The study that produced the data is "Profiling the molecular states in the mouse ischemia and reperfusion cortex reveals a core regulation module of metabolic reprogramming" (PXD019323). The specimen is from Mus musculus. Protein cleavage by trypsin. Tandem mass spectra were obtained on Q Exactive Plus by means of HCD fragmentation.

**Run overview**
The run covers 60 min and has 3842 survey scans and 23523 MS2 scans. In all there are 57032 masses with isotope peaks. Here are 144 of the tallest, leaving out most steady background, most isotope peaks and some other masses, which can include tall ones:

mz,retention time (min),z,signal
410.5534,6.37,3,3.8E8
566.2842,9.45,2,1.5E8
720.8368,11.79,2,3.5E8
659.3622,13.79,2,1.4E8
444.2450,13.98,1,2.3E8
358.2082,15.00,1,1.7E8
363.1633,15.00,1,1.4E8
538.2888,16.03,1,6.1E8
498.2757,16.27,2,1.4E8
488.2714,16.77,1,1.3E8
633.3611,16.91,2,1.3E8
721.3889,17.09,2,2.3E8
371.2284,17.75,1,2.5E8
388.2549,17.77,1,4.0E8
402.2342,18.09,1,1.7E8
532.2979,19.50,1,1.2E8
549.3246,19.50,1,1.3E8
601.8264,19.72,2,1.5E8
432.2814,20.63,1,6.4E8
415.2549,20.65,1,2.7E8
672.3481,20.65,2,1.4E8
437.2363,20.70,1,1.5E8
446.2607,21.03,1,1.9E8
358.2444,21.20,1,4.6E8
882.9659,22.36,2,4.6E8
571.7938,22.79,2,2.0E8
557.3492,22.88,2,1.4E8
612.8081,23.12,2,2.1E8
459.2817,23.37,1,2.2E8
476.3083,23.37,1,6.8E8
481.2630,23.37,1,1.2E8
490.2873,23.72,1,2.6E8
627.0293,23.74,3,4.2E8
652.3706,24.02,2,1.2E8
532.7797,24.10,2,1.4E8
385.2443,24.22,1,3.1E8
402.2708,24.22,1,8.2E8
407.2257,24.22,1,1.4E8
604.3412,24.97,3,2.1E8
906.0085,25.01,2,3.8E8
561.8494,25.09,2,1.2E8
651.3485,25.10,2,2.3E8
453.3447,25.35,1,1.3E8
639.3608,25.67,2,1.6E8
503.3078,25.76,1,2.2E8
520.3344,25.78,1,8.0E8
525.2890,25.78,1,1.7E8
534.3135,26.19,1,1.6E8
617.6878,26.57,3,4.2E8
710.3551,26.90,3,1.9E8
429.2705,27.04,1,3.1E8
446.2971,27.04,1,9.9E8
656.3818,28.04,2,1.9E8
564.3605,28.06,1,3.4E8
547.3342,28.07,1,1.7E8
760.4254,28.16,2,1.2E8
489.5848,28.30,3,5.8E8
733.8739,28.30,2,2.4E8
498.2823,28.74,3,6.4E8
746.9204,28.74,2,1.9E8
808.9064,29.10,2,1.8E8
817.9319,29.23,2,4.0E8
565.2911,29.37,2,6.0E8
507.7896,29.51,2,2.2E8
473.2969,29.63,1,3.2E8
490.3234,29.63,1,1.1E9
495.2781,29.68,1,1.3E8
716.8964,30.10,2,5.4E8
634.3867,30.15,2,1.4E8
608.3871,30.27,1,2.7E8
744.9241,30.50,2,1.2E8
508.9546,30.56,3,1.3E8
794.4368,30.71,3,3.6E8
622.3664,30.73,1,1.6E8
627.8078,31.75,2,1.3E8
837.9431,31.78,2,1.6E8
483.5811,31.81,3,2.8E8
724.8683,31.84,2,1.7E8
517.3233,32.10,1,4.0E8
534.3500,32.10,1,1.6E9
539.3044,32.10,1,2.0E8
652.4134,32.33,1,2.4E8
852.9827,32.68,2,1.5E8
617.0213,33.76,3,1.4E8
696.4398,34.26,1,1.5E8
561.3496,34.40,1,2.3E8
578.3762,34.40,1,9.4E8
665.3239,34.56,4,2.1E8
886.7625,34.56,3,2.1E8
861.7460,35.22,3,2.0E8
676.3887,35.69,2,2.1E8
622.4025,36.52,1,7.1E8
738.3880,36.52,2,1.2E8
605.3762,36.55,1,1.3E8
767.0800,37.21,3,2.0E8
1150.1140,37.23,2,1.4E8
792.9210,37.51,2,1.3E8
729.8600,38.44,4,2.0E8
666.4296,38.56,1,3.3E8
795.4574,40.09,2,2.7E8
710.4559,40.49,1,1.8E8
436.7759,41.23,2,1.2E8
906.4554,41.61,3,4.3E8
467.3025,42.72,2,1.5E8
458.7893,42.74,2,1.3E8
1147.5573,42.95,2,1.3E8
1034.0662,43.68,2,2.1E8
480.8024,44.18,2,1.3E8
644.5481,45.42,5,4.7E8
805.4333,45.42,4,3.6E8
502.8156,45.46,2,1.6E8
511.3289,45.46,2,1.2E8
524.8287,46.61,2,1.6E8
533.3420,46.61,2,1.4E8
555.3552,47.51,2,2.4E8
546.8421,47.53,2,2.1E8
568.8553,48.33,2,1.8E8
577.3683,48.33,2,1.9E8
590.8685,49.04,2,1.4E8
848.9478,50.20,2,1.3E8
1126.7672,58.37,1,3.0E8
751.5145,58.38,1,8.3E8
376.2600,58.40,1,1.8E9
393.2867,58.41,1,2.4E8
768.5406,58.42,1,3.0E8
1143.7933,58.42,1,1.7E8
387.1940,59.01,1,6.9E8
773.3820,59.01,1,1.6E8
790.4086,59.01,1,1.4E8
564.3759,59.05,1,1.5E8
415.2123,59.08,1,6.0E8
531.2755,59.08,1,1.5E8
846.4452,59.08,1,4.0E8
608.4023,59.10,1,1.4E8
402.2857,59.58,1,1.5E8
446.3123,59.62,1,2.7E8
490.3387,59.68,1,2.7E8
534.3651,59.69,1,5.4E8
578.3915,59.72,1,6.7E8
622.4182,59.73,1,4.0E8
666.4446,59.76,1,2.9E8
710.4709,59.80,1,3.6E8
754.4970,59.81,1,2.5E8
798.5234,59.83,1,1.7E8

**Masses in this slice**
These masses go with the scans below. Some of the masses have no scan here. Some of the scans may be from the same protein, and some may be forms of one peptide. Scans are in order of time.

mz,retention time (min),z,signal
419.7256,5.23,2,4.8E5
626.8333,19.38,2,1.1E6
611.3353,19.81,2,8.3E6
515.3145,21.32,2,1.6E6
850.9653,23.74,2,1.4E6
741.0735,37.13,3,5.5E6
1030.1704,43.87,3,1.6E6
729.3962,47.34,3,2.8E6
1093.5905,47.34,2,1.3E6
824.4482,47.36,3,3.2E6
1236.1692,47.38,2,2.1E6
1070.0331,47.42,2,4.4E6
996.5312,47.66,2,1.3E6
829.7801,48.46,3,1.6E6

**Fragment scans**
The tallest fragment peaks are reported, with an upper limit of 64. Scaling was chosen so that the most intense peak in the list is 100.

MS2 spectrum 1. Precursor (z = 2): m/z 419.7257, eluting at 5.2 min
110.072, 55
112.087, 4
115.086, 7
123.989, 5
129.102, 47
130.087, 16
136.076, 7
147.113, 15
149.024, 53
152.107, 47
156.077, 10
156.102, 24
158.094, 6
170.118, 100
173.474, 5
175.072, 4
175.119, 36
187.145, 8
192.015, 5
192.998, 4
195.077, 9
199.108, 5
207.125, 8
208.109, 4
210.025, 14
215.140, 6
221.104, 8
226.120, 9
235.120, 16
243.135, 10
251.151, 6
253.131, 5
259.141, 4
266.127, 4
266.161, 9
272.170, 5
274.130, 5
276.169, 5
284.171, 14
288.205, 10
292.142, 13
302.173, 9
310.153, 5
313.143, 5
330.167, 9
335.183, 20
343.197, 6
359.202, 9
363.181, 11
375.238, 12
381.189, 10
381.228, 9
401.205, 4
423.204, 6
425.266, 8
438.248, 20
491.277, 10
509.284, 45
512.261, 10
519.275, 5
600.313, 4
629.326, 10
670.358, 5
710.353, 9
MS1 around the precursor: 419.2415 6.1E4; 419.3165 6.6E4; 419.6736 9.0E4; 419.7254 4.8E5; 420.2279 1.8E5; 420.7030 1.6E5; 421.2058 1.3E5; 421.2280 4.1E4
Top candidate: DK(hib)AGPHK (prob. 0.90)
Annotation:
y1	147.113
y2	284.171
y3	381.228
y4	438.248
y5	509.284
b2	330.167
b3	401.205
y1-18	129.102
y1-17	130.087
y2-18	266.161
b2-17	313.143
b4-17^2+	221.104
a2	302.173
internal AGP	226.120
internal GPH	292.142
internal K(hib)AG	343.197
internal AGPH	363.181
imm(H)	110.072

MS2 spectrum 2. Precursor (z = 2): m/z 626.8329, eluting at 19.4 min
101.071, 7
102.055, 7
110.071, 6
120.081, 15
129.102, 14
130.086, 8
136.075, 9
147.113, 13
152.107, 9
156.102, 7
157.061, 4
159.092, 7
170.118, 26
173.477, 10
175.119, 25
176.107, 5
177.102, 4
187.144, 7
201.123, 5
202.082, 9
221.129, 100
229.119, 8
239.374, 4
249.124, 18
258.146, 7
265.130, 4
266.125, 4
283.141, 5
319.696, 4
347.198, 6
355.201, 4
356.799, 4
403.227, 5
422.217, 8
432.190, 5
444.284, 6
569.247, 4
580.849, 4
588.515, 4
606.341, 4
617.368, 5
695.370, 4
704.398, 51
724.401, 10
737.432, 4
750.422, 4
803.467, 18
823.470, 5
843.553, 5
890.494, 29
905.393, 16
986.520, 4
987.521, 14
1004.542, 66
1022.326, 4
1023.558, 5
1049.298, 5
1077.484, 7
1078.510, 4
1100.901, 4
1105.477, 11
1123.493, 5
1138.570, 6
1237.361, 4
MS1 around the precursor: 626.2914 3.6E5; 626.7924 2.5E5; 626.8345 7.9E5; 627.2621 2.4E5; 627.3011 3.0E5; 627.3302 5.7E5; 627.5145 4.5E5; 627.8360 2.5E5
Top candidate: TFNSVSK(hib)IDR (prob. 0.90)
Annotation:
y1	175.119
y3	403.227
y4	617.368
y5	704.398
y6	803.467
y7	890.494
y8	1004.542
b2	249.124
y8-18	986.520
y8-17	987.521
b4-18	432.190
a2	221.129
internal ID-28	201.123
internal NS	202.082
internal ID	229.119
imm(F)	120.081

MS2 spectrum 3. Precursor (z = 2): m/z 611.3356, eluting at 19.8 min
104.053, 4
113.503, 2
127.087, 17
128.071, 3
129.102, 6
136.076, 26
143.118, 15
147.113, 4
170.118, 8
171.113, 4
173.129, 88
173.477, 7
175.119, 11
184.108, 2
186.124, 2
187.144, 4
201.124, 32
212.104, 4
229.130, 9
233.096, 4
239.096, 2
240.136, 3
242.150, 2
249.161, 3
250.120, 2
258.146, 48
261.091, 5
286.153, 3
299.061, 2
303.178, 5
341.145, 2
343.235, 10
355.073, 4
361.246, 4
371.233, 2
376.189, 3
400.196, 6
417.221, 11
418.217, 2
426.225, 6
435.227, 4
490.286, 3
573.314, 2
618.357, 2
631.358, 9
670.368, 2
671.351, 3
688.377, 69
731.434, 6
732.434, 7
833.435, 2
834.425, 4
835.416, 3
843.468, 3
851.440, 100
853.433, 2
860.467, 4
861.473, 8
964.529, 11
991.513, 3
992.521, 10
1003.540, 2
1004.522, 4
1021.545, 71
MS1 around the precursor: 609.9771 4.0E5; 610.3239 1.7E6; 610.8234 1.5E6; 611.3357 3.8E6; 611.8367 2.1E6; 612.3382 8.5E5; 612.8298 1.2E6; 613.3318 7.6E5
Top candidate: SLGLYGK(hib)NQR (prob. 0.90)
Annotation:
y1	175.119
y2	303.178
y3	417.221
y4	631.358
y5	688.377
y6	851.440
y6^2+	426.225
y7	964.529
y8	1021.545
b2	201.124
b3	258.146
b4	371.233
y2-17	286.153
y3-17	400.196
y5-17	671.351
y8-17	1004.522
b3-18	240.136
a2	173.129
a4	343.235
internal LG-28	143.118
internal LG	171.113
internal YGK(hib)	435.227
imm(Y)	136.076

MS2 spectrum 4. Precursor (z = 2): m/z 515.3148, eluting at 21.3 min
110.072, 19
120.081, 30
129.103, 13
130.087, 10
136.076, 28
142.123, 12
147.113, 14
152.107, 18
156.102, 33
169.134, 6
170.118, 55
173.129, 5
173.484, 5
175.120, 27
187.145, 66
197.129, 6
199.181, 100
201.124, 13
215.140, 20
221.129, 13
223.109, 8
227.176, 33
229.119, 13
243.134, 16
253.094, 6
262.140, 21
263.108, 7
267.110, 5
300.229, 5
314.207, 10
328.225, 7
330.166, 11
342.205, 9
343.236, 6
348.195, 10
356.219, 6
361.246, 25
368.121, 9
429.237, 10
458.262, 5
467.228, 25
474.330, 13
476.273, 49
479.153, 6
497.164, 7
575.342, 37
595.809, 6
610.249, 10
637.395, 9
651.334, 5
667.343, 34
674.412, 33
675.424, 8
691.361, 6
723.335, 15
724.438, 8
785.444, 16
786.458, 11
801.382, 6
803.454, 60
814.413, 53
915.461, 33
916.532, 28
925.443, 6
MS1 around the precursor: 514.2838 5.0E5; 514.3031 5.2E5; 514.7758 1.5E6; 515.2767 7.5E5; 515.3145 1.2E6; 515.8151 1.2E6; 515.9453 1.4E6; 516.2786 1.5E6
Top candidate: ILEVVK(hib)DK (prob. 0.90)
Annotation:
y1	147.113
y2	262.140
y3	476.273
y4	575.342
y5	674.412
y6	803.454
y7	916.532
b2	227.176
b3	356.219
y1-18	129.103
y1-17	130.087
y3-18	458.262
y6-18	785.444
a2	199.181
a3	328.225
internal LEV	342.205
internal VK(hib)D	429.237

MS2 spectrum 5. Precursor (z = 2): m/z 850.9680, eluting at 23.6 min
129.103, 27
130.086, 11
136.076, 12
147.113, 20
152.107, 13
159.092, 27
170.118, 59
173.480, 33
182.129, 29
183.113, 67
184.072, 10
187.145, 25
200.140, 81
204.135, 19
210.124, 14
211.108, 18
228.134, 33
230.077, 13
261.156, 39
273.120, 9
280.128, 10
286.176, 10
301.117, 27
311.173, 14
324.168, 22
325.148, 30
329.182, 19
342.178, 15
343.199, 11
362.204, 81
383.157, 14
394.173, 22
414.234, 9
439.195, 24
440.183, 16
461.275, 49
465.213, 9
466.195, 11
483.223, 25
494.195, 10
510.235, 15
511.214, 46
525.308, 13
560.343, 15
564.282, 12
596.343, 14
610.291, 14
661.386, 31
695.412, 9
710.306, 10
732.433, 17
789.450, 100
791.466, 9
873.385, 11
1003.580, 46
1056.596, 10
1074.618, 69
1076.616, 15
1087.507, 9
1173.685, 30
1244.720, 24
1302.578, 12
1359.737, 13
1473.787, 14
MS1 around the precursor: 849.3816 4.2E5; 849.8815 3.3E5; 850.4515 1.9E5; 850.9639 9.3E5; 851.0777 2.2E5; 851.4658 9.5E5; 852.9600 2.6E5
Top candidate: QVNDAVAK(hib)GATVVTGGK (prob. 0.90)
Annotation:
y1	147.113
y2	204.135
y3	261.156
y4	362.204
y5	461.275
y6	560.343
y7	661.386
y8	732.433
y9	789.450
y10	1003.580
y11	1074.618
y12	1173.685
y13	1244.720
y15	1473.787
b2	228.134
b3	342.178
y1-18	129.103
y1-17	130.086
b2-18	210.124
b2-17	211.108
b3-18	324.168
b3-17	325.148
b4-18	439.195
b4-17	440.183
b5-18	510.235
b5-17	511.214
a2	200.140
internal ND	230.077
internal AK(hib)	286.176
internal NDA	301.117
internal GATV	329.182
internal AK(hib)G	343.199
internal AK(hib)GA	414.234

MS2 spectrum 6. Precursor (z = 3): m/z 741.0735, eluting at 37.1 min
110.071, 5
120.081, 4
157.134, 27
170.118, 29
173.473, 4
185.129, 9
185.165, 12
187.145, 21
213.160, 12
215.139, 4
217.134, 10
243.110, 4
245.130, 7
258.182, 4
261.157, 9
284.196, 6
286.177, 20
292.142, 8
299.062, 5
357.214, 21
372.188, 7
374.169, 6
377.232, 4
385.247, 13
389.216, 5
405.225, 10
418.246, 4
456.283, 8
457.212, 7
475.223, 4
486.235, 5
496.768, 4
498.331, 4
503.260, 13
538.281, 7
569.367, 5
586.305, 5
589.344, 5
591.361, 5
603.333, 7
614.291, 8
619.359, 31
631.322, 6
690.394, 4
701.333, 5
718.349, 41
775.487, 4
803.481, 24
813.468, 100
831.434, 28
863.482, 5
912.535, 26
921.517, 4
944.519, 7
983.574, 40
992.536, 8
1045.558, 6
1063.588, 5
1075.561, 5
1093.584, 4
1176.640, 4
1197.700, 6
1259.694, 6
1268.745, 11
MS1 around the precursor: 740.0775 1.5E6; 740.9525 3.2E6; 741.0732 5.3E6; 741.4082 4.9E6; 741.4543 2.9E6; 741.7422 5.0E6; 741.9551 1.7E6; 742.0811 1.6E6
Top candidate: ALPGHLK(hib)PFETLLSQNQGGK (prob. 0.90)
Annotation:
y3	261.157
y4	389.216
y5	503.260
y6	631.322
y7	718.349
y8	831.434
y9	944.519
y10	1045.558
b2	185.129
b6	589.344
b7	803.481
b10	1176.640
y4-17	372.188
y5-17	486.235
y6-17	614.291
y7-17	701.333
b6-18^2+	286.177
b11-18	1259.694
a2	157.134
a7	775.487
internal QGG	243.110
internal PGH	292.142
internal LPGH	405.225
internal PFET	475.223
internal PGHLK(hib)	619.359
imm(H)	110.071
imm(F)	120.081

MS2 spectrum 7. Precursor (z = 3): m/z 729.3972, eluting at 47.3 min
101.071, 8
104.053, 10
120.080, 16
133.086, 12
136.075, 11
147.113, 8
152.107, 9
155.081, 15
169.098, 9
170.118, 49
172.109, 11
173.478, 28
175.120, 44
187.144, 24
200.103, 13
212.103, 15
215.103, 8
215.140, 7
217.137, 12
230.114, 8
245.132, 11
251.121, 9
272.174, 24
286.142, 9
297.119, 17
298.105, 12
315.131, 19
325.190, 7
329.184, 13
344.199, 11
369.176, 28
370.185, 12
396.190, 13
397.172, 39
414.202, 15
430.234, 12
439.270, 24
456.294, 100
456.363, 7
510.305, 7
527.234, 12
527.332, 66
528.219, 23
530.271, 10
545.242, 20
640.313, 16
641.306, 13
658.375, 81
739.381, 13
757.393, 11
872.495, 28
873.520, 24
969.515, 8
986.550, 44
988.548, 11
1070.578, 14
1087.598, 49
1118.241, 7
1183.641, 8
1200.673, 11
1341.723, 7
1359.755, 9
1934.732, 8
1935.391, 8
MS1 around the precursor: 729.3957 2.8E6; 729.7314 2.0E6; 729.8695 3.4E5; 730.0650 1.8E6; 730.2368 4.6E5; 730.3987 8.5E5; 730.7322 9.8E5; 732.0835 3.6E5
Top candidate: QADVMIVAGTLTNK(hib)MAPALR (prob. 0.90)
Annotation:
y1	175.120
y4	456.294
y5	527.332
y6	658.375
y7	872.495
y8	986.550
y9	1087.598
y10	1200.673
b2	200.103
b3	315.131
b4	414.202
b5	545.242
b7	757.393
y4-17	439.270
y5-17	510.305
y8-17	969.515
y9-17	1070.578
y12-17	1341.723
b3-18	297.119
b3-17	298.105
b4-18	396.190
b4-17	397.172
b5-18	527.234
b5-17	528.219
b6-18	640.313
b6-17	641.306
b7-18	739.381
a1	101.071
a2	172.109
internal AP	169.098
internal TL-28	187.144
internal AGT-18	212.103
internal DV	215.103
internal TL	215.140
internal MI-28	217.137
internal AGT	230.114
internal MI	245.132
internal ADV	286.142
internal NK(hib)	329.184
internal VMI	344.199
internal TNK(hib)	430.234
imm(M)	104.053

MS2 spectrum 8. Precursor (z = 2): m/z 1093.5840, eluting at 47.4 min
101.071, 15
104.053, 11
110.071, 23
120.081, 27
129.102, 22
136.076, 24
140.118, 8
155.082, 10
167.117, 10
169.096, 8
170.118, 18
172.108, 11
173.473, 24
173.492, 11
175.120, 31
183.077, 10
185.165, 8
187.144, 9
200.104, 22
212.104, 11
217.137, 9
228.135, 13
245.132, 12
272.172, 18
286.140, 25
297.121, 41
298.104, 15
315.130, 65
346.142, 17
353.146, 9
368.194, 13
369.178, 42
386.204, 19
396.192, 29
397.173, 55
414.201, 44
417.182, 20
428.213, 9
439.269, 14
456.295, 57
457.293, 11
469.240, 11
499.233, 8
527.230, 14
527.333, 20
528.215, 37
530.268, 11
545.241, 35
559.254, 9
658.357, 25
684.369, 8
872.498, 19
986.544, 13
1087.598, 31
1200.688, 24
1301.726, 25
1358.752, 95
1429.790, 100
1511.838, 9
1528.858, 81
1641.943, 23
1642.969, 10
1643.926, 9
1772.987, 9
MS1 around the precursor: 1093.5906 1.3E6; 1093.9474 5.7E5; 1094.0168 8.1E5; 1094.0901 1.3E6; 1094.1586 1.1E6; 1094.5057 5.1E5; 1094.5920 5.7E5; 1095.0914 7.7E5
The same neutral mass as scan 7, at another charge and at about the same time. Recurring here: scan 7's b5, y1, y4, y5, y7, y8, y9 and y10.
Top candidate: QADVMIVAGTLTNK(hib)MAPALR (prob. 0.90)
Annotation:
y1	175.120
y4	456.295
y5	527.333
y7	872.498
y8	986.544
y9	1087.598
y10	1200.688
y11	1301.726
y12	1358.752
y13	1429.790
y14	1528.858
y15	1641.943
y16	1772.987
b2	200.104
b3	315.130
b4	414.201
b5	545.241
y4-17	439.269
y14-17	1511.838
b2-17	183.077
b3-18	297.121
b3-17	298.104
b4-18	396.192
b4-17	397.173
b5-18	527.230
b5-17	528.215
a1	101.071
a2	172.108
a4	386.204
internal AP	169.096
internal MI-28	217.137
internal VAG	228.135
internal MI	245.132
internal ADV	286.140
internal DVM	346.142
internal ADVM	417.182
imm(M)	104.053

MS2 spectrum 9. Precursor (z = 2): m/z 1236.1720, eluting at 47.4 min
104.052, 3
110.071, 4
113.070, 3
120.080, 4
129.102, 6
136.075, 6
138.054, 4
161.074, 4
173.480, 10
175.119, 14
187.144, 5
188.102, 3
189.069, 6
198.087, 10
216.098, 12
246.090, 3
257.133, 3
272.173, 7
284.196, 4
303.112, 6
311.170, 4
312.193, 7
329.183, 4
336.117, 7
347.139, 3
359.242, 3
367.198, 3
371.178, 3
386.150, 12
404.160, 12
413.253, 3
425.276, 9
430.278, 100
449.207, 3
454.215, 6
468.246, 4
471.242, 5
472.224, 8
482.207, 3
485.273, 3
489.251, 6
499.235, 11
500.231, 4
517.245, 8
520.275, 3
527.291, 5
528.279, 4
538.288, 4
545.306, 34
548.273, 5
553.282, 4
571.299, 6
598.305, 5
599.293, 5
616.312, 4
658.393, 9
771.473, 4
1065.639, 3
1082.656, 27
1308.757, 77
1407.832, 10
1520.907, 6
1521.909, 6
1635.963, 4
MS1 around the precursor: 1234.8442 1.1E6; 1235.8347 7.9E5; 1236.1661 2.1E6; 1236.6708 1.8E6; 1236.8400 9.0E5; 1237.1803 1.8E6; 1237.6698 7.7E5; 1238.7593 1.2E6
Top candidate: GMNTLVGYDLVPEPK(hib)IIDAALR (prob. 0.90)
Annotation:
y1	175.119
y3	359.242
y4	430.278
y5	545.306
y6	658.393
y7	771.473
y9	1082.656
y11	1308.757
y12	1407.832
y13	1520.907
b2	189.069
b3	303.112
b4	404.160
b5	517.245
b6	616.312
y4-17	413.253
y5-18	527.291
y5-17	528.279
y9-17	1065.639
b4-18	386.150
b5-18	499.235
b6-18	598.305
b6-17	599.293
a2	161.074
a5	489.251
internal NT-28	188.102
internal NT-18	198.087
internal NT	216.098
internal MN	246.090
internal PK(hib)-28	284.196
internal NTL-18	311.170
internal PK(hib)	312.193
internal NTL	329.183
internal GYD	336.117
internal MNT	347.139
internal PK(hib)I	425.276
internal GYDL	449.207
internal PEPK(hib)	538.288
imm(M)	104.052
imm(Y)	136.075
y13 13C	1521.909

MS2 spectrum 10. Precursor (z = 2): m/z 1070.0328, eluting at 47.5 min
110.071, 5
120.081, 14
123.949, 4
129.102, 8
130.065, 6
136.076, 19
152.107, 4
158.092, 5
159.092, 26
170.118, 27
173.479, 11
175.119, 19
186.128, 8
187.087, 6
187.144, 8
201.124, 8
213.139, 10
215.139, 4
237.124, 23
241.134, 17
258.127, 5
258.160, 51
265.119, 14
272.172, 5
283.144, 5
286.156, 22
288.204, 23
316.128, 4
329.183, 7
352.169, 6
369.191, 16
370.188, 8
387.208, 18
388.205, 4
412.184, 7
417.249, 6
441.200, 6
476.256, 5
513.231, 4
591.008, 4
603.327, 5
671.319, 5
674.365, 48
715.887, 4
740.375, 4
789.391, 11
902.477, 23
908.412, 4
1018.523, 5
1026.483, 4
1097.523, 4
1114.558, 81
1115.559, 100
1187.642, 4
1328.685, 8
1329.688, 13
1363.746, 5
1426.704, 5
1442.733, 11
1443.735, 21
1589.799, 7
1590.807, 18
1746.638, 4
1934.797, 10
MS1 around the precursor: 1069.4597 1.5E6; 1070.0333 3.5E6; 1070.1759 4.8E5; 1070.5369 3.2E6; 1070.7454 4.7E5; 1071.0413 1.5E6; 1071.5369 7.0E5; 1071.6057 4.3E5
Top candidate: WVTYFNK(hib)PDIDAWELR (prob. 0.90)
Annotation:
y1	175.119
y2	288.204
y3	417.249
y4	603.327
y5	674.365
y6	789.391
y7	902.477
y9	1114.558
y10	1328.685
y11	1442.733
y12	1589.799
b2	286.156
b3	387.208
y1-17	158.092
y9-17	1097.523
b3-18	369.191
a2	258.160
internal VT	201.124
internal TY-28	237.124
internal AW	258.127
internal TY	265.119
internal WE	316.128
internal NK(hib)	329.183
internal PDID	441.200
imm(F)	120.081
imm(Y)	136.076
imm(W)	159.092
y9 13C	1115.559

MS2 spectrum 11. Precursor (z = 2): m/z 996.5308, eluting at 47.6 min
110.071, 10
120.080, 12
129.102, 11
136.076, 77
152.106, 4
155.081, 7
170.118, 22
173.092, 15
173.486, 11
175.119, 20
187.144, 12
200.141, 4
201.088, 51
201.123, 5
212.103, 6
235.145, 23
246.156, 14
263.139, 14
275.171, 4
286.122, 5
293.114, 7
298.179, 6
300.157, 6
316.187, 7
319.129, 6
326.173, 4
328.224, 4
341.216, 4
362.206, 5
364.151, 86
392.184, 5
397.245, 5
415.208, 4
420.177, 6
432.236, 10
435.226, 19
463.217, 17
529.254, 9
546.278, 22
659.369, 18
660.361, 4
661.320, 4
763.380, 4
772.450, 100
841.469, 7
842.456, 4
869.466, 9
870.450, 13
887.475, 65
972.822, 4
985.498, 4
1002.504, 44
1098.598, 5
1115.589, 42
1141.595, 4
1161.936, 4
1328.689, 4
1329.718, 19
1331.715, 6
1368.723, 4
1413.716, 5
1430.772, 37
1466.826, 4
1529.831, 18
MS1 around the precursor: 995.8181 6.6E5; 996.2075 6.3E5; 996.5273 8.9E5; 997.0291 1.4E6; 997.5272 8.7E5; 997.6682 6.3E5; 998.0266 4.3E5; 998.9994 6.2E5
Top candidate: AEYVVTK(hib)LDDLINWAR (prob. 0.90)
Annotation:
y1	175.119
y2	246.156
y3	432.236
y4	546.278
y5	659.369
y6	772.450
y7	887.475
y8	1002.504
y9	1115.589
y10	1329.718
y11	1430.772
y12	1529.831
b2	201.088
b3	364.151
b4	463.217
y3-17	415.208
y4-17	529.254
y7-18	869.466
y7-17	870.450
a2	173.092
a4	435.226
internal VT	201.123
internal YV-28	235.145
internal YV	263.139
internal EY	293.114
internal TK(hib)-18	298.179
internal TK(hib)	316.187
internal K(hib)L	328.224
internal YVV	362.206
internal EYV	392.184
imm(Y)	136.076

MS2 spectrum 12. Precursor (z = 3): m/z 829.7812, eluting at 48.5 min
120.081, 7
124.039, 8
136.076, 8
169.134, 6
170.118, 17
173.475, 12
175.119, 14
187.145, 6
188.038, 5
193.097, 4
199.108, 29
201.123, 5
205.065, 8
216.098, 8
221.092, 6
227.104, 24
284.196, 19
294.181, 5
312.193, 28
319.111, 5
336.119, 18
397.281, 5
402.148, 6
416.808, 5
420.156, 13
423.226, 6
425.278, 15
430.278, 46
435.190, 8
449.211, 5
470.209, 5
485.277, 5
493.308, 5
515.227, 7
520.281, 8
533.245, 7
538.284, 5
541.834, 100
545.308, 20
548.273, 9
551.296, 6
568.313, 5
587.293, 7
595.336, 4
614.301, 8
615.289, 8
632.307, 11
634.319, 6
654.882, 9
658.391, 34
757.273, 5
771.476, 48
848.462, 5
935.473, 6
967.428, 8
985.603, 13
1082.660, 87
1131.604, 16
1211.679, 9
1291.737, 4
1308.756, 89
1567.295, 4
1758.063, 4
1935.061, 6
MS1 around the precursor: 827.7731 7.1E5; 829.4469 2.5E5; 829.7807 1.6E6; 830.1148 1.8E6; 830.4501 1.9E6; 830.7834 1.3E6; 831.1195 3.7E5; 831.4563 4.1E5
Compared with scan 9, this peptide measures about 15.99 Da heavier. The peaks in common include scan 9's y1, y4, y5, y6, y7, y9 and y11. Moved by the same mass: that scan's b2 to 205.065, b3 to 319.111, b4 to 420.156, b5 to 533.245, b6 to 632.307.
Top candidate: GM(ox)NTLVGYDLVPEPK(hib)IIDAALR (prob. 0.90)
Annotation:
y1	175.119
y4	430.278
y5	545.308
y6	658.391
y7	771.476
y8	985.603
y8^2+	493.308
y9	1082.660
y9^2+	541.834
y11	1308.756
y11^2+	654.882
b2	205.065
b3	319.111
b4	420.156
b5	533.245
b6	632.307
b9	967.428
y11-17	1291.737
b4-18	402.148
b5-18	515.227
b6-64	568.313
b6-18	614.301
b6-17	615.289
internal GY-28	193.097
internal PE-28	199.108
internal NT	216.098
internal GY	221.092
internal PE	227.104
internal PK(hib)-28	284.196
internal PK(hib)	312.193
internal GYD	336.119
internal VPEP	423.226
internal PK(hib)I	425.278
internal VGYD	435.190
imm(Y)	136.076

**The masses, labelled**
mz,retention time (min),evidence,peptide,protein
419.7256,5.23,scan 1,DK(hib)AGPHK,Cox5a
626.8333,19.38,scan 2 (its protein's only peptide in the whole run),TFNSVSK(hib)IDR,Gabra1 (or a close relative) (rests on one peptide)
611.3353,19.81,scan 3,SLGLYGK(hib)NQR,Gstp1 (or a close relative)
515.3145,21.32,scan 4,ILEVVK(hib)DK,Cox5a
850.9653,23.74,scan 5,QVNDAVAK(hib)GATVVTGGK,Aldh5a1
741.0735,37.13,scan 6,ALPGHLK(hib)PFETLLSQNQGGK,Gstp1 (or a close relative)
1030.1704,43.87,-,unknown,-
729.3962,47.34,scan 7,QADVMIVAGTLTNK(hib)MAPALR,Ndufs7
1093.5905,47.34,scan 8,QADVMIVAGTLTNK(hib)MAPALR,Ndufs7
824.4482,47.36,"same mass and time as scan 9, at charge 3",GMNTLVGYDLVPEPK(hib)IIDAALR,Cox5a
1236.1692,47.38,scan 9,GMNTLVGYDLVPEPK(hib)IIDAALR,Cox5a
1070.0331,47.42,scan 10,WVTYFNK(hib)PDIDAWELR,Cox5a
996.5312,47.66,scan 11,AEYVVTK(hib)LDDLINWAR,Ndufs7
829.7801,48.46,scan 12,GM(ox)NTLVGYDLVPEPK(hib)IIDAALR,Cox5a

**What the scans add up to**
- Scans 1, 4, 9, 10 and 12: 4 peptides of Cytochrome c oxidase subunit 5A, mitochondrial (Cox5a, P12787). These scans cover residues 52-67, 69-90 and 104-116 of its 146 residues.
- Scans 3 and 6: 2 peptides of Glutathione S-transferase P 1 (Gstp1, P19157). These scans cover residues 76-85 and 122-141 of its 210 residues. Each could also come from a close relative.
- Scans 7, 8 and 11: 2 peptides of NADH dehydrogenase [ubiquinone] iron-sulfur protein 7, mitochondrial (Ndufs7, Q9DC70). These scans cover residues 71-86 and 127-146 of its 224 residues.